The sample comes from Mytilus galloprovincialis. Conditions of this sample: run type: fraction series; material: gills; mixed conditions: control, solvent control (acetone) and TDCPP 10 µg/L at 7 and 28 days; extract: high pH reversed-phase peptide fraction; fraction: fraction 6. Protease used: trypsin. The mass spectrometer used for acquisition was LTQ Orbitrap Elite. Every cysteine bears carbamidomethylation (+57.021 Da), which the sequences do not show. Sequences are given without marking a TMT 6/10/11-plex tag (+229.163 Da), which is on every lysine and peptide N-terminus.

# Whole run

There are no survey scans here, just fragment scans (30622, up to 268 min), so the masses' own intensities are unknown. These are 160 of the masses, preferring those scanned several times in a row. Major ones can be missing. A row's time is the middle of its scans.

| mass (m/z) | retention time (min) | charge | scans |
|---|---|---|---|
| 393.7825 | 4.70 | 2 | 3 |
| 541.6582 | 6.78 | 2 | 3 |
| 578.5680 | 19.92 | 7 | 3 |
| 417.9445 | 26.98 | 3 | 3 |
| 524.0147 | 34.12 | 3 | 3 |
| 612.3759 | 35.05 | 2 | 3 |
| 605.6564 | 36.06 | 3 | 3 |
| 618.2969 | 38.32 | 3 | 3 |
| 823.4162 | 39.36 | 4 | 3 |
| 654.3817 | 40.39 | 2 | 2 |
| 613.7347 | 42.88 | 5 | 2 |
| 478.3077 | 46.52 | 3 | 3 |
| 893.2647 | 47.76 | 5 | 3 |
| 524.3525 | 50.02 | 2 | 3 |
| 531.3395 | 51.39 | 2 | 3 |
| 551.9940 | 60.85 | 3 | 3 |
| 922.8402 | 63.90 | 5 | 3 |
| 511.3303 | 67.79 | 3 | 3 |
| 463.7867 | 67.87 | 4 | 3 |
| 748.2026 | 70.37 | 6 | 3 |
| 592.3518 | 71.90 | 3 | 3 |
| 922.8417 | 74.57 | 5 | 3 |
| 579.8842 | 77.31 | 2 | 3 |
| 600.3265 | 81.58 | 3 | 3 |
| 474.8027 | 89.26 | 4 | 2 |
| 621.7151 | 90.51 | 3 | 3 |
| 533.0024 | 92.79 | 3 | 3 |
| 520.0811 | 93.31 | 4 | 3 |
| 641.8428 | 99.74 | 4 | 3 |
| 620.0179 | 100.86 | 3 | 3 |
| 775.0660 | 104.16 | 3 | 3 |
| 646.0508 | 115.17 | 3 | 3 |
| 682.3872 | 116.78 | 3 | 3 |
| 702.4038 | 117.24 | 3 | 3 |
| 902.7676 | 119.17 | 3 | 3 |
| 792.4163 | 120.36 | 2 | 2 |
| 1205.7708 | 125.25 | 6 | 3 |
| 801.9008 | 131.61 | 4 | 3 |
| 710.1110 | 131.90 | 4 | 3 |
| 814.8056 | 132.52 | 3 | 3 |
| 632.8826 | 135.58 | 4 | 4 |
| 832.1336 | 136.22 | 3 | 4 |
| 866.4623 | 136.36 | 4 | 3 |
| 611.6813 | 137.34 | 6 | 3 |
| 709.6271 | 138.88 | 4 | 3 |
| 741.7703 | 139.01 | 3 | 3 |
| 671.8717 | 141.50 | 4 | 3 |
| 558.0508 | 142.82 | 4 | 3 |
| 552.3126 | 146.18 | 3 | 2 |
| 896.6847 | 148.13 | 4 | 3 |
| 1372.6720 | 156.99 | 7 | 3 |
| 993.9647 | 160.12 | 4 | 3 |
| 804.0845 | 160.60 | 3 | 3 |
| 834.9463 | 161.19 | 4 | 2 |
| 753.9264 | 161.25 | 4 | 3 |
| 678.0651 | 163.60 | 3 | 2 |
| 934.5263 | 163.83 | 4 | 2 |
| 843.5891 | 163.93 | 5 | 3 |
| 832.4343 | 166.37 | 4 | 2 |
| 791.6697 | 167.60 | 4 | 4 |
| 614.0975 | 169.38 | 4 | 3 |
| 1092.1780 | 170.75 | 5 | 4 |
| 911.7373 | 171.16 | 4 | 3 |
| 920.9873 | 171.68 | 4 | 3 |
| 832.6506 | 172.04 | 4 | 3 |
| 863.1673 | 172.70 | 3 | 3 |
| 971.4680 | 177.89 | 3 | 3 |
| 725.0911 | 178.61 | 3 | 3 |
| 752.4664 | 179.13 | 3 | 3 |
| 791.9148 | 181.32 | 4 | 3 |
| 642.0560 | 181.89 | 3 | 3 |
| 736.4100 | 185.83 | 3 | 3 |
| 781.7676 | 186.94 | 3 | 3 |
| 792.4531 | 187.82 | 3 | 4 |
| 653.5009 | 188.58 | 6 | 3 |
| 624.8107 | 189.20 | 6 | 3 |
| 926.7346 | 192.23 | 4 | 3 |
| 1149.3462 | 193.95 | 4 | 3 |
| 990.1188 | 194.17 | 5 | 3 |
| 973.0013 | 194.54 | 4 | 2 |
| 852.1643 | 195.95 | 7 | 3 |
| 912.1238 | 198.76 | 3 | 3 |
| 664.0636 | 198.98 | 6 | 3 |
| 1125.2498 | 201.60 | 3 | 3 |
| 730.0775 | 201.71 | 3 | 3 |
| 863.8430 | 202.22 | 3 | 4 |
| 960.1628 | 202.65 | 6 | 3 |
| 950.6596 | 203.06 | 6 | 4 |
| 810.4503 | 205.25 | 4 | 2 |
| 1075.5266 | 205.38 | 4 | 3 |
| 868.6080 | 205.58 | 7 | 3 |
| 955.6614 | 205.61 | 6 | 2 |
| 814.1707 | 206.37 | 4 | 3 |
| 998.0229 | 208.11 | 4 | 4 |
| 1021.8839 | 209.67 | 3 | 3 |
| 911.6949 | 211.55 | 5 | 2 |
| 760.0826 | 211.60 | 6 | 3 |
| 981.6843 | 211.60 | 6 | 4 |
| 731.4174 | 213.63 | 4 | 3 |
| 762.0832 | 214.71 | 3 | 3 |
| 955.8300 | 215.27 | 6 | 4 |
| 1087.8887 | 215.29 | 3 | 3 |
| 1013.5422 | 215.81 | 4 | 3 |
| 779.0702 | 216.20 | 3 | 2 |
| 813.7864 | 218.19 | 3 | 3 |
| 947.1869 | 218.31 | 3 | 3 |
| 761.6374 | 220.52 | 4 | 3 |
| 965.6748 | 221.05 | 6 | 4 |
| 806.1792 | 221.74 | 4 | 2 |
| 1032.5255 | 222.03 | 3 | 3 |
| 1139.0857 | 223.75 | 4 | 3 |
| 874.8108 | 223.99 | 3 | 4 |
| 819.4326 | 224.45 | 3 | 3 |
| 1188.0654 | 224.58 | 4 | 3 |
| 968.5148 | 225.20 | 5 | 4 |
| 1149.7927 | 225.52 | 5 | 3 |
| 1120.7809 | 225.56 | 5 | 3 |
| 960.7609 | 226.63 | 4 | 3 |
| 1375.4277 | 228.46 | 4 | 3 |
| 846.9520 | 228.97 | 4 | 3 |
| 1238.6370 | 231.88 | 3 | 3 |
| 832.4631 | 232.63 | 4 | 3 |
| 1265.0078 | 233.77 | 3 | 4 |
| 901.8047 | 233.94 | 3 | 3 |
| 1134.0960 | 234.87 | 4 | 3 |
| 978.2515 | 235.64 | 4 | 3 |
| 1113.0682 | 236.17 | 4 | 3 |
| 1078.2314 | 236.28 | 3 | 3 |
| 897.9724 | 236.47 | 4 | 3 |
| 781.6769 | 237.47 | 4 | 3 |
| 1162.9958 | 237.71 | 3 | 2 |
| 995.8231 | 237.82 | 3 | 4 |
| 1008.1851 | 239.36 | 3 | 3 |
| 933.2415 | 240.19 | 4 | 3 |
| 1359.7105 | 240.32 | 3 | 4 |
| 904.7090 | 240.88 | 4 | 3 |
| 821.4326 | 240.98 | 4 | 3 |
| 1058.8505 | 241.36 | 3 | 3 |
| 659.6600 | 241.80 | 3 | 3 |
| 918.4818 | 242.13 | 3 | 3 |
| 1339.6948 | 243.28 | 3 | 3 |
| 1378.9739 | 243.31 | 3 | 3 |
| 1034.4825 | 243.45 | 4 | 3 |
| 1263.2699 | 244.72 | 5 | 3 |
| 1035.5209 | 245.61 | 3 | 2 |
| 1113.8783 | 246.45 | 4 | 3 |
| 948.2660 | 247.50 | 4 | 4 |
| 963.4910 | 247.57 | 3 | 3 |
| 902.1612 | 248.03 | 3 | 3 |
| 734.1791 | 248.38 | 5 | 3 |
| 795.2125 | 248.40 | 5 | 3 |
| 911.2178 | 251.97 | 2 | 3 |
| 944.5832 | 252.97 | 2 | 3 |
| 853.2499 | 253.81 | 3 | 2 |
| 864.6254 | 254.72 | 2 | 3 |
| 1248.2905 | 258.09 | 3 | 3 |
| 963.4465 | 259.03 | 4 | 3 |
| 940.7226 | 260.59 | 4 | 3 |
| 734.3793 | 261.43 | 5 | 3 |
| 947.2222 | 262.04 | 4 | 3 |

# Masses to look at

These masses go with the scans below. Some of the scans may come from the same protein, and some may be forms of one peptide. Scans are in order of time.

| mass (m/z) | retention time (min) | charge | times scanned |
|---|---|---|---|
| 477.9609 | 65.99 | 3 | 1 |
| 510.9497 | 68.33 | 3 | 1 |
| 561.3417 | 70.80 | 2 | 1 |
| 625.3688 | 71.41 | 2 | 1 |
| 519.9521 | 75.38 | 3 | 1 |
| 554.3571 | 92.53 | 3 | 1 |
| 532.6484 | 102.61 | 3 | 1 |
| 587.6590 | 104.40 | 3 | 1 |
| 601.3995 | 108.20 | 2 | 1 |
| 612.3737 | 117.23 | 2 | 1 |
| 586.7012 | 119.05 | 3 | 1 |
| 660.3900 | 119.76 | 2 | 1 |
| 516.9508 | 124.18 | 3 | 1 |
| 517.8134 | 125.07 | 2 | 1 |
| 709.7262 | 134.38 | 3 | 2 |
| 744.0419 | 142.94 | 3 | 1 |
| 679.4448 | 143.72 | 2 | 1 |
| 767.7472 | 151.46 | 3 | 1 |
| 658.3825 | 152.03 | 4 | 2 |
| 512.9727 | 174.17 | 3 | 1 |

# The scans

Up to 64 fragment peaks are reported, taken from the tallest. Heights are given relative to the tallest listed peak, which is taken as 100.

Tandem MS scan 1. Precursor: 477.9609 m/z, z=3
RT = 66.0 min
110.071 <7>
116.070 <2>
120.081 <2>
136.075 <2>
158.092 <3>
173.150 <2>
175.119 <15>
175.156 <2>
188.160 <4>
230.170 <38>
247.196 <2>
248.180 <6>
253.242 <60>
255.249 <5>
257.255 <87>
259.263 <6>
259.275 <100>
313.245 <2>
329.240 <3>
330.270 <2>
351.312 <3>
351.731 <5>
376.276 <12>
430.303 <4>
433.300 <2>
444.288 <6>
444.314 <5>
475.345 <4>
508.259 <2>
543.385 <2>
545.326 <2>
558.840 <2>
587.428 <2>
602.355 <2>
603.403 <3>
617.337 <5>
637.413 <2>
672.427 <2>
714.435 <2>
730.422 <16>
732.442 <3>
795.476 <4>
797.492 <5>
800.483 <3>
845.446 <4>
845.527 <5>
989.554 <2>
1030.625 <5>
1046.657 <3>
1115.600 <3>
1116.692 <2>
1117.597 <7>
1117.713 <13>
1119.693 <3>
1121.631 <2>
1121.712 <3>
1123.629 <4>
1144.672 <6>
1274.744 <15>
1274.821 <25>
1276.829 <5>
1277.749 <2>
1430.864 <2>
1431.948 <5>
Fragment assignments: y1+ at 175.12, y7+ at 845.45, b1+ at 587.43, b5+ at 1030.63, y1-NH3+ at 158.09, tag ion at 230.17
Matches:
  KLESNINR (0.90)

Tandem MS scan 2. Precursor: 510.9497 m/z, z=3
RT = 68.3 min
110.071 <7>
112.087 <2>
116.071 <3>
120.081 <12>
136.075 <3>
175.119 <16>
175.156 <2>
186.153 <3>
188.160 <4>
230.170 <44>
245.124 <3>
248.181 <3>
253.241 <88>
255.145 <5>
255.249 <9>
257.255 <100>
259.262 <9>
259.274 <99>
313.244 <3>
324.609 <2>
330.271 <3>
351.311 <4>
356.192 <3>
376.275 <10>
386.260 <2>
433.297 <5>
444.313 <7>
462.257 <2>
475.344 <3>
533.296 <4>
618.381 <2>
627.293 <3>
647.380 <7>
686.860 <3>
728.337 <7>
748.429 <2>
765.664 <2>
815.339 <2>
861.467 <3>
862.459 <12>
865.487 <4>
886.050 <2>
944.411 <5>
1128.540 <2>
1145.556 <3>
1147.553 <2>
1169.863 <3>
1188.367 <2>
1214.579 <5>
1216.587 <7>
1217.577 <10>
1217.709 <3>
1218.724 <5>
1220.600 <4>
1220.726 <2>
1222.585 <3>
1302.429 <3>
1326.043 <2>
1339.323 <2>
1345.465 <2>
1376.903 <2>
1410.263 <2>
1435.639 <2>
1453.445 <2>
Fragment assignments: y1+ at 175.12, y5+ at 627.29, y6+ at 728.34, y8+ at 944.41, y2-NH3+ at 245.12, immonium R-NH3 at 112.09, immonium F at 120.08, tag ion at 230.17
Matches:
  KSETSMFSR (0.90)

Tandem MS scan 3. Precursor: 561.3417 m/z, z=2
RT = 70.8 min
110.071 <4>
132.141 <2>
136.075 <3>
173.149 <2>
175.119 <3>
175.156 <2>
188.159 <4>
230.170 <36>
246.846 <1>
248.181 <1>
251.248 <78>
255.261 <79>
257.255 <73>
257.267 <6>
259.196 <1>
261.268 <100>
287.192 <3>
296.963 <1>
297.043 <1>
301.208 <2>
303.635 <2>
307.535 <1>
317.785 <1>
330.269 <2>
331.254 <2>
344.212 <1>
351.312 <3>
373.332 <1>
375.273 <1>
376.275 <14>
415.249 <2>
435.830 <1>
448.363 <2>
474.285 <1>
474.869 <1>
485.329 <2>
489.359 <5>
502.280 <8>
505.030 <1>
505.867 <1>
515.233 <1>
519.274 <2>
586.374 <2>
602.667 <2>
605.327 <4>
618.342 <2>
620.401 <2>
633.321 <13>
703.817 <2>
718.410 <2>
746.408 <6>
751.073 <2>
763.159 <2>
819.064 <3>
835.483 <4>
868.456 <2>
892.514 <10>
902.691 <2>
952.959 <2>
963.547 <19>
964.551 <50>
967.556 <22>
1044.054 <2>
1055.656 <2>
Fragment assignments: y1+ at 376.28, y2+ at 489.36, y3+ at 620.40, y6+ at 835.48, b1+ at 287.19, b2+ at 344.21, b3+ at 415.25, b4+ at 502.28, b5+ at 633.32, b6+ at 746.41, a1+ at 259.20, a4+ at 474.29, a5+ at 605.33, a6+ at 718.41, tag ion at 230.17
Matches:
  GGASMIK (0.90)

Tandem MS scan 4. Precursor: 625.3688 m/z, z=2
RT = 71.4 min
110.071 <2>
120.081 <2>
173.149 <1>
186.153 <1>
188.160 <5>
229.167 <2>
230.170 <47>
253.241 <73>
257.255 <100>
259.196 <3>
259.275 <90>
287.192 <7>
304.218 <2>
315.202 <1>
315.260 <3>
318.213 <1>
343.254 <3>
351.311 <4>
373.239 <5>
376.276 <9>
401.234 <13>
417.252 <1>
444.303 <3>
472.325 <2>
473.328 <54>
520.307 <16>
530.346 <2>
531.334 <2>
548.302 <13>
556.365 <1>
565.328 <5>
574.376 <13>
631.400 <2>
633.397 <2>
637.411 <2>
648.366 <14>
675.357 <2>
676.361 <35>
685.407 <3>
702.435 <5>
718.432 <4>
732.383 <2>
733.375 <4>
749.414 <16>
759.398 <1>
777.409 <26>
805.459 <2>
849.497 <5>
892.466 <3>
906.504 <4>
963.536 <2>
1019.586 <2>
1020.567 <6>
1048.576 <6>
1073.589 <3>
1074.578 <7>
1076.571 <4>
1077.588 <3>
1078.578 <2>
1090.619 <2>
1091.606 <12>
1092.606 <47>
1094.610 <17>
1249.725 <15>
Fragment assignments: y1+ at 376.28, y2+ at 473.33, y3+ at 574.38, y4+ at 702.44, y5+ at 849.50, b1+ at 287.19, b2+ at 401.23, b3+ at 548.30, b4+ at 676.36, b5+ at 777.41, y3-H2O+ at 556.37, y4-NH3+ at 685.41, b5-H2O+ at 759.40, a1+ at 259.20, a2+ at 373.24, a3+ at 520.31, a4+ at 648.37, a5+ at 749.41, precursor+ at 1249.73, immonium F at 120.08, tag ion at 230.17
Matches:
  GNFQTPK (0.99)
Likely co-fragmented peptide: LTSPTGSK [z=2] - b2+ at 444.30, b3+ at 531.33, y5+ at 718.43, y6+ at 805.46, y7+ at 906.50

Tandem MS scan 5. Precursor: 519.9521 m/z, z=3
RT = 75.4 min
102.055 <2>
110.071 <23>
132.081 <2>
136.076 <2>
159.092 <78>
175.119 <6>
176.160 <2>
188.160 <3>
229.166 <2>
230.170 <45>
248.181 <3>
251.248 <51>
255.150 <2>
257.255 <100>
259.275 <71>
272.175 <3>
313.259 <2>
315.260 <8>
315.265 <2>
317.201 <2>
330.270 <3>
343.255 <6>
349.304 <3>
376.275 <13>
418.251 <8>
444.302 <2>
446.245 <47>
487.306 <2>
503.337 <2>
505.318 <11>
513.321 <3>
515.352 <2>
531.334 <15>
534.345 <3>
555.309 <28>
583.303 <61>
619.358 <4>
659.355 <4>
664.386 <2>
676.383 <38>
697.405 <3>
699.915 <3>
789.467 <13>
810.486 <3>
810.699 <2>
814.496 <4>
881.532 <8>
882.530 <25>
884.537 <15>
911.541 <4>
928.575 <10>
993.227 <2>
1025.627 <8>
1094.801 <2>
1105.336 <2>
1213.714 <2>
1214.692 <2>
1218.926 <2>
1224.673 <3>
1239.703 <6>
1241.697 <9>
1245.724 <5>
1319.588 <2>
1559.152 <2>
Fragment assignments: y1+ at 376.28, y2+ at 505.32, y3+ at 619.36, y4+ at 676.38, y5+ at 789.47, b1+ at 317.20, b2+ at 446.25, b3+ at 583.30, y2-H2O+ at 487.31, y4-NH3+ at 659.36, a2+ at 418.25, a3+ at 555.31, immonium E at 102.06, immonium H at 110.07, immonium W at 159.09, tag ion at 230.17
Matches:
  SEHWLGNEK (0.99)

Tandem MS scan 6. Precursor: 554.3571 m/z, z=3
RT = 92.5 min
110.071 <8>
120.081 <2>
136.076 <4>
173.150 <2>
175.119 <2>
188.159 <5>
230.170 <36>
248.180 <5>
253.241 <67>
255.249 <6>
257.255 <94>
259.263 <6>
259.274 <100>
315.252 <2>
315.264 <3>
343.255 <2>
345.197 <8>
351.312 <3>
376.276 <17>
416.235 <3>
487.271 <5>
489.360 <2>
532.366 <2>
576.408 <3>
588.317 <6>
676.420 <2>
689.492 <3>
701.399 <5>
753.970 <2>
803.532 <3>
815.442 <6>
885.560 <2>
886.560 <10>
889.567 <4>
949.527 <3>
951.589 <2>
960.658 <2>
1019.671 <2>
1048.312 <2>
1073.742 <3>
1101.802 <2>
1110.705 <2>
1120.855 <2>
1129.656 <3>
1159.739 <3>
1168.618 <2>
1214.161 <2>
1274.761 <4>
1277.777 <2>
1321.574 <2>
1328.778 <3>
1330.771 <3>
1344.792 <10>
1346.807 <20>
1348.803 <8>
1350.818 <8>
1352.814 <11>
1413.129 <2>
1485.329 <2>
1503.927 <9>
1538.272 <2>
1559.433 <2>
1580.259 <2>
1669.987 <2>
Fragment assignments: y1+ at 376.28, y4+ at 960.66, y5+ at 1073.74, b1+ at 345.20, b2+ at 416.24, b3+ at 487.27, b4+ at 588.32, b5+ at 701.40, b6+ at 815.44, tag ion at 230.17
Matches:
  DAATLNLKK (0.90)

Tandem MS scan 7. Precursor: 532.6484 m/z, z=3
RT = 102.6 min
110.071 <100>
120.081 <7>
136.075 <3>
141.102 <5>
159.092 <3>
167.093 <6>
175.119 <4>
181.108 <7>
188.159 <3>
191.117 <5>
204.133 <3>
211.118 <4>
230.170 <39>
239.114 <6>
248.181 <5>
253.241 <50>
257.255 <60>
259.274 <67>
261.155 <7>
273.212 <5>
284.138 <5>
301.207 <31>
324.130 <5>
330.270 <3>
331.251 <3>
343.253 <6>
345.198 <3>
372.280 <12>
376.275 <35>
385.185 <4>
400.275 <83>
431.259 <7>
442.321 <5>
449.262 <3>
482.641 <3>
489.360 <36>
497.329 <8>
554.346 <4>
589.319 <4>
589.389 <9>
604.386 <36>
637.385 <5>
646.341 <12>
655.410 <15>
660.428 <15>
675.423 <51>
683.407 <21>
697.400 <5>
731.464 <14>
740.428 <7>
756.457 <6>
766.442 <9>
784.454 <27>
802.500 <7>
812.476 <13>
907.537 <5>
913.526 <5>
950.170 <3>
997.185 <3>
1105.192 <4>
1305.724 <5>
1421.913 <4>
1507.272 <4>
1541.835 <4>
Fragment assignments: y1+ at 376.28, y2+ at 489.36, y3+ at 604.39, y4+ at 675.42, y5+ at 812.48, y6+ at 913.53, b1+ at 301.21, b2+ at 400.28, b3+ at 497.33, b4+ at 683.41, b5+ at 784.45, b5-H2O+ at 766.44, a1+ at 273.21, a2+ at 372.28, a4+ at 655.41, a5+ at 756.46, int. TH-CO at 211.12, int. TH at 239.11, int. PW at 284.14, int. HAD at 324.13, int. PWT at 385.19, immonium H at 110.07, immonium W at 159.09, tag ion at 230.17
Matches:
  AVPWTHADIK (0.99)

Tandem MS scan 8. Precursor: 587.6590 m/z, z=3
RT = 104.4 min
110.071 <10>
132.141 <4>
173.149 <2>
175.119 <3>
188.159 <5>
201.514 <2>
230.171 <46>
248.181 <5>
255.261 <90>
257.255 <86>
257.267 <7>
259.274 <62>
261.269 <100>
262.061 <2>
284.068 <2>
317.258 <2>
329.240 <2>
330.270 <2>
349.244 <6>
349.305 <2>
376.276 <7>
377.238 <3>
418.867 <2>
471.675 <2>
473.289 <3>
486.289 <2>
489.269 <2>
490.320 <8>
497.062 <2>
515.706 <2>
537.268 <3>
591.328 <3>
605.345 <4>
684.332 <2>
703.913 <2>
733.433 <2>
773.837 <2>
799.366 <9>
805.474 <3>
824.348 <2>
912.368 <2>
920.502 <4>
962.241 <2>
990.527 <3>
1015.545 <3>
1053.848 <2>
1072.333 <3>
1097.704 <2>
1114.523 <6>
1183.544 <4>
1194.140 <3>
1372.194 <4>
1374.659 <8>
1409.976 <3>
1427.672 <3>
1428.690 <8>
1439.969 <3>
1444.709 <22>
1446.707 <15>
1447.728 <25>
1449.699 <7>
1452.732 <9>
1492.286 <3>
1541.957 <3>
Fragment assignments: y1+ at 376.28, y2+ at 490.32, y3+ at 605.35, b1+ at 377.24, b2+ at 537.27, b3+ at 684.33, b4+ at 799.37, y2-NH3+ at 473.29, a1+ at 349.24, tag ion at 230.17
Matches:
  FCFDKDNK (0.90)

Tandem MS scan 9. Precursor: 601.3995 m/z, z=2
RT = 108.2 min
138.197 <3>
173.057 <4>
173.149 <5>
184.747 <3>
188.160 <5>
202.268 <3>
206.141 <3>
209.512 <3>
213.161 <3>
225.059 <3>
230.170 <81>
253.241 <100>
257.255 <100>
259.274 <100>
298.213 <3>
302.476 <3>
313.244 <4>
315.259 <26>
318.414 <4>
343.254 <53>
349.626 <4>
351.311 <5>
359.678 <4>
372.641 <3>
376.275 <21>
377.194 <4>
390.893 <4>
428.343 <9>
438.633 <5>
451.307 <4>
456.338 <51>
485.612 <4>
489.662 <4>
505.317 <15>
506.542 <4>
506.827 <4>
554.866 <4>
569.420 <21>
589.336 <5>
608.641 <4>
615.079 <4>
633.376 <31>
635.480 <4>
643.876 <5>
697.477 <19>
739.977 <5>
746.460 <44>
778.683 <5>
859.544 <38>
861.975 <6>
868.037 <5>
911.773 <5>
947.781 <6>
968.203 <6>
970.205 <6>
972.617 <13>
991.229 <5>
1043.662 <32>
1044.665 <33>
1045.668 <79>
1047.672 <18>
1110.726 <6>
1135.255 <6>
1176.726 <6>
Fragment assignments: y1+ at 376.28, y2+ at 505.32, y4+ at 633.38, y5+ at 746.46, y6+ at 859.54, b1+ at 343.25, b2+ at 456.34, b3+ at 569.42, b5+ at 697.48, a1+ at 315.26, a2+ at 428.34, tag ion at 230.17
Matches:
  LIIGAEK (0.45)
  IILGAEK (0.45)
Leucine and isoleucine cannot be told apart here.

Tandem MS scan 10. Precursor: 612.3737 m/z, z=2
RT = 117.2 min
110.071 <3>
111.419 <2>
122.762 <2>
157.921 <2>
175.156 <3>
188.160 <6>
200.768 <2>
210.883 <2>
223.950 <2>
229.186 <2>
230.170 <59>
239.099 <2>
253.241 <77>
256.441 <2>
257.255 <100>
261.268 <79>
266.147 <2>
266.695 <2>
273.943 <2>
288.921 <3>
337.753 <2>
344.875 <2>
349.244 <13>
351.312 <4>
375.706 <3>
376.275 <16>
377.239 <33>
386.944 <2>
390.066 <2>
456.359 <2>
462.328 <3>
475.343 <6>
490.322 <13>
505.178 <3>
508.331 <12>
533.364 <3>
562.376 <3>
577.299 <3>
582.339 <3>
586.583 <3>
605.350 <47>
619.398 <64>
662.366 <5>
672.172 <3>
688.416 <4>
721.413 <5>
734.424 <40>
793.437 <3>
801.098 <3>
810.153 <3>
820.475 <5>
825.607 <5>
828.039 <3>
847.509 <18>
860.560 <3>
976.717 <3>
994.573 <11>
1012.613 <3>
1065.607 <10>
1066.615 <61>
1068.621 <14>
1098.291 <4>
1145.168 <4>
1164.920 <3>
Fragment assignments: y1+ at 376.28, y2+ at 475.34, y3+ at 562.38, y4+ at 619.40, y5+ at 734.42, y6+ at 847.51, b1+ at 377.24, b2+ at 490.32, b3+ at 605.35, b4+ at 662.37, a1+ at 349.24, a2+ at 462.33, tag ion at 230.17
Matches:
  FLDGSVK (0.99)

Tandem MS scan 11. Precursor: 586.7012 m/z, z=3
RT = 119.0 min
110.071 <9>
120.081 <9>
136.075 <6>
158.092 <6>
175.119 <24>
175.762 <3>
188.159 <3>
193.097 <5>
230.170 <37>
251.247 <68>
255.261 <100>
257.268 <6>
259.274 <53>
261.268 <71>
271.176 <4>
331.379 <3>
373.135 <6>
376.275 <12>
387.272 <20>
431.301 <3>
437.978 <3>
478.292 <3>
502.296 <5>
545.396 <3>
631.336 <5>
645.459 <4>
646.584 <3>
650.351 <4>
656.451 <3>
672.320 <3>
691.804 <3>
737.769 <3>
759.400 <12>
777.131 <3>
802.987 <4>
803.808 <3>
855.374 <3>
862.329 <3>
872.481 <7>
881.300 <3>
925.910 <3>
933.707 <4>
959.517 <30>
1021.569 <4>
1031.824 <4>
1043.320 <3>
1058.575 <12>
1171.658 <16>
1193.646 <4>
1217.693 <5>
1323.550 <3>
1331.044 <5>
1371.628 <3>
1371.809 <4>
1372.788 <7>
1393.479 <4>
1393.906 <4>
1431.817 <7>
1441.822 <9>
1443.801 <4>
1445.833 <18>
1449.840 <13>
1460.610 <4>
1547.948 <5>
Fragment assignments: y1+ at 175.12, y3+ at 387.27, y4+ at 502.30, y5+ at 631.34, y6+ at 759.40, y7+ at 872.48, y8+ at 959.52, y9+ at 1058.58, y10+ at 1171.66, b8+ at 1371.81, y1-NH3+ at 158.09, y2-NH3+ at 271.18, int. QED at 373.14, tag ion at 230.17
Matches:
  KLVSIQEDVLR (0.99)

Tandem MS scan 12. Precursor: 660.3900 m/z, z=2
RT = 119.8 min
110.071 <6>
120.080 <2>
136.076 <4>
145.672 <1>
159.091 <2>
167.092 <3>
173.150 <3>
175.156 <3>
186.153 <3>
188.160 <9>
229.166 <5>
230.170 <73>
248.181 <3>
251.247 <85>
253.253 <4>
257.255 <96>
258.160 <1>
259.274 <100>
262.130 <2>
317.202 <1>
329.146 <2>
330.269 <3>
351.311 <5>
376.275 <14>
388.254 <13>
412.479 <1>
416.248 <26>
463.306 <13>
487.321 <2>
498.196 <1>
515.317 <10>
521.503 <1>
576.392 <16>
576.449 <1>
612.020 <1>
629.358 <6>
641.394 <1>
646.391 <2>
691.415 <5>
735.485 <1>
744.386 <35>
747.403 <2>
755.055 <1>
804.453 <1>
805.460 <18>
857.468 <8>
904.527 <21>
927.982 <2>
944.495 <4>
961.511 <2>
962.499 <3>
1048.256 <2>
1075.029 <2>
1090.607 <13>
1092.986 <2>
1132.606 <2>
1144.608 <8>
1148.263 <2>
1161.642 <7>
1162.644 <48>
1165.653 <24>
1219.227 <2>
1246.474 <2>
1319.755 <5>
Fragment assignments: y1+ at 376.28, y2+ at 463.31, y3+ at 576.39, y4+ at 691.42, y5+ at 805.46, y6+ at 904.53, b1+ at 416.25, b2+ at 515.32, b3+ at 629.36, b4+ at 744.39, b5+ at 857.47, b6+ at 944.50, a1+ at 388.25, a2+ at 487.32, int. VND at 329.15, immonium W at 159.09, tag ion at 230.17
Matches:
  WVNDLSK (0.99)

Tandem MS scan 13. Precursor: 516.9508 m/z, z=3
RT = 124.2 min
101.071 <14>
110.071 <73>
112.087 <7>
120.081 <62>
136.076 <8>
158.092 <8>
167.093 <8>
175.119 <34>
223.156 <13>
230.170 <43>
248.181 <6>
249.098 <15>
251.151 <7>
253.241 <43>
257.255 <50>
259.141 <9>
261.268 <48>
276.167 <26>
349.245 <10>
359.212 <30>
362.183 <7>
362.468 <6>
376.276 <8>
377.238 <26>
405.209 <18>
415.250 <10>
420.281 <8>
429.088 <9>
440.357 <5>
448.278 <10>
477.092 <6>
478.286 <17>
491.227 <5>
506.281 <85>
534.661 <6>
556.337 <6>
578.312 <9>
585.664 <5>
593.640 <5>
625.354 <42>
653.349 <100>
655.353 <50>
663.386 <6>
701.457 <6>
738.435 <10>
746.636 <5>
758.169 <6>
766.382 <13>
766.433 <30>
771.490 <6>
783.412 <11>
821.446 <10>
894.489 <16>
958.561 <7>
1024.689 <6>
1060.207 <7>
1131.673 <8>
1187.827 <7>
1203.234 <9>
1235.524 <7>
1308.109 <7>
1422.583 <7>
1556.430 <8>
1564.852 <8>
Fragment assignments: y1+ at 175.12, y2+ at 276.17, y3+ at 405.21, y5+ at 655.35, y6+ at 783.41, b1+ at 359.21, b2+ at 506.28, b3+ at 653.35, b4+ at 766.43, b5+ at 894.49, y1-NH3+ at 158.09, y2-NH3+ at 259.14, y6-NH3+ at 766.38, a2+ at 478.29, a3+ at 625.35, a4+ at 738.44, int. HL-CO at 223.16, int. HL at 251.15, immonium Q at 101.07, immonium H at 110.07, immonium R-NH3 at 112.09, immonium F at 120.08, tag ion at 230.17
Matches:
  EFFLQHLETR (0.99)

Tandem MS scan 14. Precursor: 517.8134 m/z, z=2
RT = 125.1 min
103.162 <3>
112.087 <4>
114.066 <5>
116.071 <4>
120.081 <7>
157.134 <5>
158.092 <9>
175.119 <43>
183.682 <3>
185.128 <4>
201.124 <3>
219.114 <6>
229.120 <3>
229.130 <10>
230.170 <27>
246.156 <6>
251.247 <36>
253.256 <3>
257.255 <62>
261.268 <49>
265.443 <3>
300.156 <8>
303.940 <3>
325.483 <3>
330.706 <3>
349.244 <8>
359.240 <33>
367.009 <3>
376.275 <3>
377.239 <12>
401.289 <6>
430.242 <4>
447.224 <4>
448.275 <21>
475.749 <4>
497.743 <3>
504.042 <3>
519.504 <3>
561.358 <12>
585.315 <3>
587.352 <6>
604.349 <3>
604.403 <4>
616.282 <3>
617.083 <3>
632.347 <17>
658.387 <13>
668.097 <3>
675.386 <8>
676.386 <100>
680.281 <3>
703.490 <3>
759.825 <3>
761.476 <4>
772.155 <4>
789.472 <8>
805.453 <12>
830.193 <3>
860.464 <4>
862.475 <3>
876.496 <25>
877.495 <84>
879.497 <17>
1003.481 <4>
Fragment assignments: y1+ at 175.12, y2+ at 246.16, y3+ at 359.24, y5+ at 587.35, y6+ at 658.39, b1+ at 377.24, b2+ at 448.28, b3+ at 561.36, b4+ at 676.39, b5+ at 789.47, y1-NH3+ at 158.09, y2-NH3+ at 229.13, a1+ at 349.24, a5+ at 761.48, int. AID at 300.16, immonium R-NH3 at 112.09, immonium F at 120.08, tag ion at 230.17
Matches:
  FAIDIAR (0.99)

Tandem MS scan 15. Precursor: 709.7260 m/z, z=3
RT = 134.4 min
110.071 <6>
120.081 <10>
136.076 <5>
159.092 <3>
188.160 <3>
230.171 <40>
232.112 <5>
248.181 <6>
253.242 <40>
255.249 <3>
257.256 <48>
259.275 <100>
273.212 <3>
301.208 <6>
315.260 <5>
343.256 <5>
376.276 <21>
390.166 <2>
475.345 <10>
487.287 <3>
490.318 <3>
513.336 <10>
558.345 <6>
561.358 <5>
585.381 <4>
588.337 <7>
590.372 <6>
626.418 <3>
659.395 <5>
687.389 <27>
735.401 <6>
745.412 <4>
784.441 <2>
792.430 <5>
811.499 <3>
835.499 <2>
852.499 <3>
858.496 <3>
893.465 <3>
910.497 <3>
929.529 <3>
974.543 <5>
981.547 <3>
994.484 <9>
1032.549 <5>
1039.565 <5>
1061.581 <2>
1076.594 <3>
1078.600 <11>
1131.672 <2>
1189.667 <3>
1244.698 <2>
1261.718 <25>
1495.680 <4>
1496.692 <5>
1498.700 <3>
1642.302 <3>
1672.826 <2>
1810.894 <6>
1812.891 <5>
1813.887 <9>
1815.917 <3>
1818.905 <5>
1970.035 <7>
Fragment assignments: y1+ at 376.28, y2+ at 475.35, y3+ at 590.37, y5+ at 852.50, y6+ at 981.55, y7+ at 1078.60, b1+ at 301.21, b2+ at 487.29, b3+ at 588.34, b4+ at 735.40, b5+ at 792.43, y7-NH3+ at 1061.58, b7-NH3+ at 1032.55, a1+ at 273.21, immonium F at 120.08, immonium Y at 136.08, immonium W at 159.09, tag ion at 230.17
Matches:
  AWTFGTRPEYVDVK (0.99)

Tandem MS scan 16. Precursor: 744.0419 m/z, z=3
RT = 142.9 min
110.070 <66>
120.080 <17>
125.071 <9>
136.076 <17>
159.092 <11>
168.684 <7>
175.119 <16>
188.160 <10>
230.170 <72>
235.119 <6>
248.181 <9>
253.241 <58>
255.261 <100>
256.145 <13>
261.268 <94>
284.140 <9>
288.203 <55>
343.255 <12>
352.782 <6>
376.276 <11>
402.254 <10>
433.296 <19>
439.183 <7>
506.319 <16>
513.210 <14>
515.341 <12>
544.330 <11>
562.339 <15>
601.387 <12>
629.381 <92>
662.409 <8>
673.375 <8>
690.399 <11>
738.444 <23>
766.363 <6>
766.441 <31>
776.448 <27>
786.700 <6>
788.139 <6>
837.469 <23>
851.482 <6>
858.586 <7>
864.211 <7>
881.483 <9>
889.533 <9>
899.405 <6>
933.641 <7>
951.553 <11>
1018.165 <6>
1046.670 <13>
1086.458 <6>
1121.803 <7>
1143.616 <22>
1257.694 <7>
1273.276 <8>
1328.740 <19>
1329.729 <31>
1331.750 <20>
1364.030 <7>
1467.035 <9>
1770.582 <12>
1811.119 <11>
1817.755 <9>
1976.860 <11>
Fragment assignments: -
Matches: no reliable match
A peptide near this m/z would explain some peaks: ATLNHPWNDLFQEGK [z=3] - y1+ at 376.28, b2+ at 402.25, y2+ at 433.30, b3+ at 515.34, y3+ at 562.34, b4+ at 629.38, y4+ at 690.40, b5+ at 766.44, y5+ at 837.47

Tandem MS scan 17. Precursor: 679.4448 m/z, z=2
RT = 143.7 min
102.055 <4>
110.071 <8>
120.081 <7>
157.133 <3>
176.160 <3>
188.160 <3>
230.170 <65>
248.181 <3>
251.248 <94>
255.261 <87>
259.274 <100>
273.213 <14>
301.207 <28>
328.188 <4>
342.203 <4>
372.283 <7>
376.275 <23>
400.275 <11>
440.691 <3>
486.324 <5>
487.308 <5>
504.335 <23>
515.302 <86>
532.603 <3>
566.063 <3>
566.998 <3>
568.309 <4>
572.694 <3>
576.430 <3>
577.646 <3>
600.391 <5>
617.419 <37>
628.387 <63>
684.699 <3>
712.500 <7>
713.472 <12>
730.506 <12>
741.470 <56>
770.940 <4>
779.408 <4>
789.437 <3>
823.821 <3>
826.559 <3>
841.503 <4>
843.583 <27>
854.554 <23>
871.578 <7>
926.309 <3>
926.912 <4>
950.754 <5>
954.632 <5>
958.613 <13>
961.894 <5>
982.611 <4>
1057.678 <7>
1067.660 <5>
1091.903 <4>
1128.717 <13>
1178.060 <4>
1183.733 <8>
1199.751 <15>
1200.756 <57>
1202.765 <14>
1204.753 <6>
Fragment assignments: y1+ at 376.28, y2+ at 504.34, y3+ at 617.42, y4+ at 730.51, y5+ at 843.58, y6+ at 958.61, y7+ at 1057.68, b1+ at 301.21, b2+ at 400.28, b3+ at 515.30, b4+ at 628.39, b5+ at 741.47, b6+ at 854.55, b7+ at 982.61, y2-H2O+ at 486.32, y3-NH3+ at 600.39, y4-NH3+ at 713.47, y5-NH3+ at 826.56, a1+ at 273.21, a2+ at 372.28, a3+ at 487.31, int. VDL at 328.19, int. DLI at 342.20, tag ion at 230.17
Matches:
  AVDLILQK (0.99)

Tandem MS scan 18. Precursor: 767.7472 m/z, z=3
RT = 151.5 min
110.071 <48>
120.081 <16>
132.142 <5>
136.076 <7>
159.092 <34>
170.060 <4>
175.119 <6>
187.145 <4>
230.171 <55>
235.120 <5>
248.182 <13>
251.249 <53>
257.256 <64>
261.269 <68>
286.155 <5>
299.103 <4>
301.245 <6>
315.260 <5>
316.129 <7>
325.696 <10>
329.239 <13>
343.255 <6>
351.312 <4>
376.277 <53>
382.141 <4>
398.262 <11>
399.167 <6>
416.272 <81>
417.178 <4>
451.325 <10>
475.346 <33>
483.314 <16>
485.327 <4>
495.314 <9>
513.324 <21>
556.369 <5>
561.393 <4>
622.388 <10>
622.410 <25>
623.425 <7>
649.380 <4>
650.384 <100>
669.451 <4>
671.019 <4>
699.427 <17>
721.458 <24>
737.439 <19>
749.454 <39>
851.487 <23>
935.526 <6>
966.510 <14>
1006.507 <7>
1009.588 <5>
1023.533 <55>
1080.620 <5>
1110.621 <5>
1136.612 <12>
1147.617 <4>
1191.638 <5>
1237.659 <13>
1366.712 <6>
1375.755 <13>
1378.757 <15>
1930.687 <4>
Fragment assignments: y1+ at 376.28, y2+ at 475.35, y3+ at 622.41, y4+ at 737.44, y5+ at 851.49, y6+ at 966.51, y7+ at 1023.53, y8+ at 1136.61, y9+ at 1237.66, y10+ at 1366.71, b1+ at 329.24, b2+ at 416.27, b3+ at 513.32, b4+ at 650.38, b4++ at 325.70, b5+ at 749.45, b6+ at 935.53, y7-NH3+ at 1006.51, b2-H2O+ at 398.26, b3-H2O+ at 495.31, b8-H2O+ at 1147.62, a1+ at 301.25, a3+ at 485.33, a4+ at 622.39, a5+ at 721.46, int. PH at 235.12, int. VW at 286.16, int. WE at 316.13, int. WET-H2O at 399.17, int. WET at 417.18, immonium H at 110.07, immonium F at 120.08, immonium W at 159.09, tag ion at 230.17
Matches:
  VSPHVWETLGDNDFVK (0.99)

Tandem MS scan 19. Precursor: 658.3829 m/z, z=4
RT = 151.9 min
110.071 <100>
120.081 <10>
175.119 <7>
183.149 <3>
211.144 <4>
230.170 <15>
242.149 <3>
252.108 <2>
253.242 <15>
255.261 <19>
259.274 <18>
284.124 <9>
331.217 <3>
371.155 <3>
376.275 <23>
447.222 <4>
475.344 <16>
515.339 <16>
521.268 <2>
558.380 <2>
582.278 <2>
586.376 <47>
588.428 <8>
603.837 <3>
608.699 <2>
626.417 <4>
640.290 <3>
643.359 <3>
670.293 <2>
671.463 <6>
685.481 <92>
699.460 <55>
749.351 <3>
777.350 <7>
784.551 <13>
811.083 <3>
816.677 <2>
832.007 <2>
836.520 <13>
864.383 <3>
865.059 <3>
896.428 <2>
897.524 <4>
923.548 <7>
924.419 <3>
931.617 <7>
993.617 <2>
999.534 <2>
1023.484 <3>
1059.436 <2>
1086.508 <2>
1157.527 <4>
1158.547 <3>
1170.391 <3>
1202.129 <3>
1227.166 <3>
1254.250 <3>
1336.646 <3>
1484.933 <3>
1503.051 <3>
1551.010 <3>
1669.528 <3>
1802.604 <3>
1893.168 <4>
Fragment assignments: y1+ at 376.28, y2+ at 475.34, y3+ at 588.43, y4+ at 685.48, y5+ at 784.55, y6+ at 931.62, b1+ at 331.22, b3+ at 515.34, b4+ at 586.38, b5+ at 699.46, b6+ at 836.52, b7+ at 923.55, b10++ at 603.84, a4+ at 558.38, a5+ at 671.46, int. PL-CO at 183.15, int. PL at 211.14, int. NH at 252.11, int. PAD at 284.12, int. SPAD at 371.16, int. PADLEN at 640.29, immonium H at 110.07, immonium F at 120.08, tag ion at 230.17
Matches:
  TIAALHSPADLENHFVPLVK (0.99)

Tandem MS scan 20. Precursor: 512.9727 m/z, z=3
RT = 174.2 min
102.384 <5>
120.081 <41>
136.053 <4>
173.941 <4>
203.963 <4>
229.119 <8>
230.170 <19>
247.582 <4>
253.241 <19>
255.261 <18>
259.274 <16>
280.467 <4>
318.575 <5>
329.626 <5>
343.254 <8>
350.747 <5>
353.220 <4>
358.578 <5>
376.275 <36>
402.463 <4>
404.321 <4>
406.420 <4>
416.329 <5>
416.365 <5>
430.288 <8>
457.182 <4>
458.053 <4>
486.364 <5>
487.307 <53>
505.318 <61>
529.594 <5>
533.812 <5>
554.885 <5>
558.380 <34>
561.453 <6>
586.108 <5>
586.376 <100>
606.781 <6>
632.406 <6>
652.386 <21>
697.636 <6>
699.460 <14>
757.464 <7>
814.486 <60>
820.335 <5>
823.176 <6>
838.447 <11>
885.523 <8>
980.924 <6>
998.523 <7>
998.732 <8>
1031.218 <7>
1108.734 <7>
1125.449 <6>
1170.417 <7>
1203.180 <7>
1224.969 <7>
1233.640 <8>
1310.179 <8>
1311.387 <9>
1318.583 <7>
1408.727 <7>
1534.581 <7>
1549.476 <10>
Fragment assignments: y1+ at 376.28, y2+ at 505.32, y3+ at 652.39, y5+ at 838.45, b1+ at 343.25, b2+ at 430.29, b3+ at 487.31, b4+ at 586.38, b5+ at 699.46, b6+ at 814.49, b7+ at 885.52, a4+ at 558.38, int. LD at 229.12, immonium F at 120.08, tag ion at 230.17
Matches:
  LSGVLDAFEK (0.99)

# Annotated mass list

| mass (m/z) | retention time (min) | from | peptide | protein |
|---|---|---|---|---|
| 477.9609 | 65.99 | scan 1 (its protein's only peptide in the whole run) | KLESNINR | Tyrosine-protein phosphatase non-receptor type 23 (A0A8B6FU27) (rests on one peptide) |
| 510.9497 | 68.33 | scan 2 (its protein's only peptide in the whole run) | KSETSMFSR | protein kinase C (A0A8B6GV44) (rests on one peptide) |
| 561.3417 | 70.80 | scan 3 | GGASMIK | Uncharacterized protein (A0A8B6GK39) |
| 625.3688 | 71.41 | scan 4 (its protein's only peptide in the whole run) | GNFQTPK | Glutamate synthase (NADPH/NADH) (A0A8B6CAD4) (rests on one peptide) |
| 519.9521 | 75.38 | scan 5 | SEHWLGNEK | FREP6 |
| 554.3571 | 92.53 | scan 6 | DAATLNLKK | Serine/threonine-protein phosphatase 2A regulatory subunit A (A0A8B6HB25) |
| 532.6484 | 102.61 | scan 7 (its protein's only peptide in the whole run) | AVPWTHADIK | Death domain-containing protein (A0A8B6DSC9) (rests on one peptide) |
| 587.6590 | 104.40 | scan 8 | FCFDKDNK | Uncharacterized protein (A0A8B6GK39) |
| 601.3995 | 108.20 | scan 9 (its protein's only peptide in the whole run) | LIIGAEK (I or L uncertain) | SAP domain-containing protein (A0A8B6CKB1) (rests on one peptide) |
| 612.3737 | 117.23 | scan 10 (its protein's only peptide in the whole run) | FLDGSVK | C2H2-type domain-containing protein (A0A8B6DVS7) (rests on one peptide) |
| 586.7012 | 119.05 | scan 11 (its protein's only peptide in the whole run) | KLVSIQEDVLR | MgC1q47 (rests on one peptide) |
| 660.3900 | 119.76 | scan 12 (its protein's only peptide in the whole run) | WVNDLSK | C-type lectin domain-containing protein (A0A8B6GQQ1) (rests on one peptide) |
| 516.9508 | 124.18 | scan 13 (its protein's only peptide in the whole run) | EFFLQHLETR | NCK-associated protein 1 (A0A8B6H369) (rests on one peptide) |
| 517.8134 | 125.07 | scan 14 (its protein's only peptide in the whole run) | FAIDIAR | Integrin-linked kinase (A0A8B6DHU9) (rests on one peptide) |
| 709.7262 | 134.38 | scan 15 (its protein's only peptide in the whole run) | AWTFGTRPEYVDVK | B9 domain-containing protein 1 (A0A8B6D4G3) (rests on one peptide) |
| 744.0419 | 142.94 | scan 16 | unknown | - |
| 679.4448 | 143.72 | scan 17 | AVDLILQK | RNA-binding protein Nova (A0A8B6DHI6) |
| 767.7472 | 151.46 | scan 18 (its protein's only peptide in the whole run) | VSPHVWETLGDNDFVK | Phosphoenolpyruvate carboxykinase (G5D8W7) (rests on one peptide) |
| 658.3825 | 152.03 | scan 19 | TIAALHSPADLENHFVPLVK | Serine/threonine-protein phosphatase 2A regulatory subunit A (A0A8B6HB25) |
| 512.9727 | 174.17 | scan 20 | LSGVLDAFEK | Oligomycin sensitivity conferral protein (A0A8B6F8A8) |

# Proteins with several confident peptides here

- Scans 3 and 8: 2 peptides of Uncharacterized protein (MGAL_10B064201, A0A8B6GK39). These scans cover residues 101-108 and 186-192 of its 393 residues.
- Scans 6 and 19: 2 peptides of Serine/threonine-protein phosphatase 2A regulatory subunit A (MGAL_10B028679, A0A8B6HB25). These scans cover residues 115-134 and 461-469 of its 590 residues.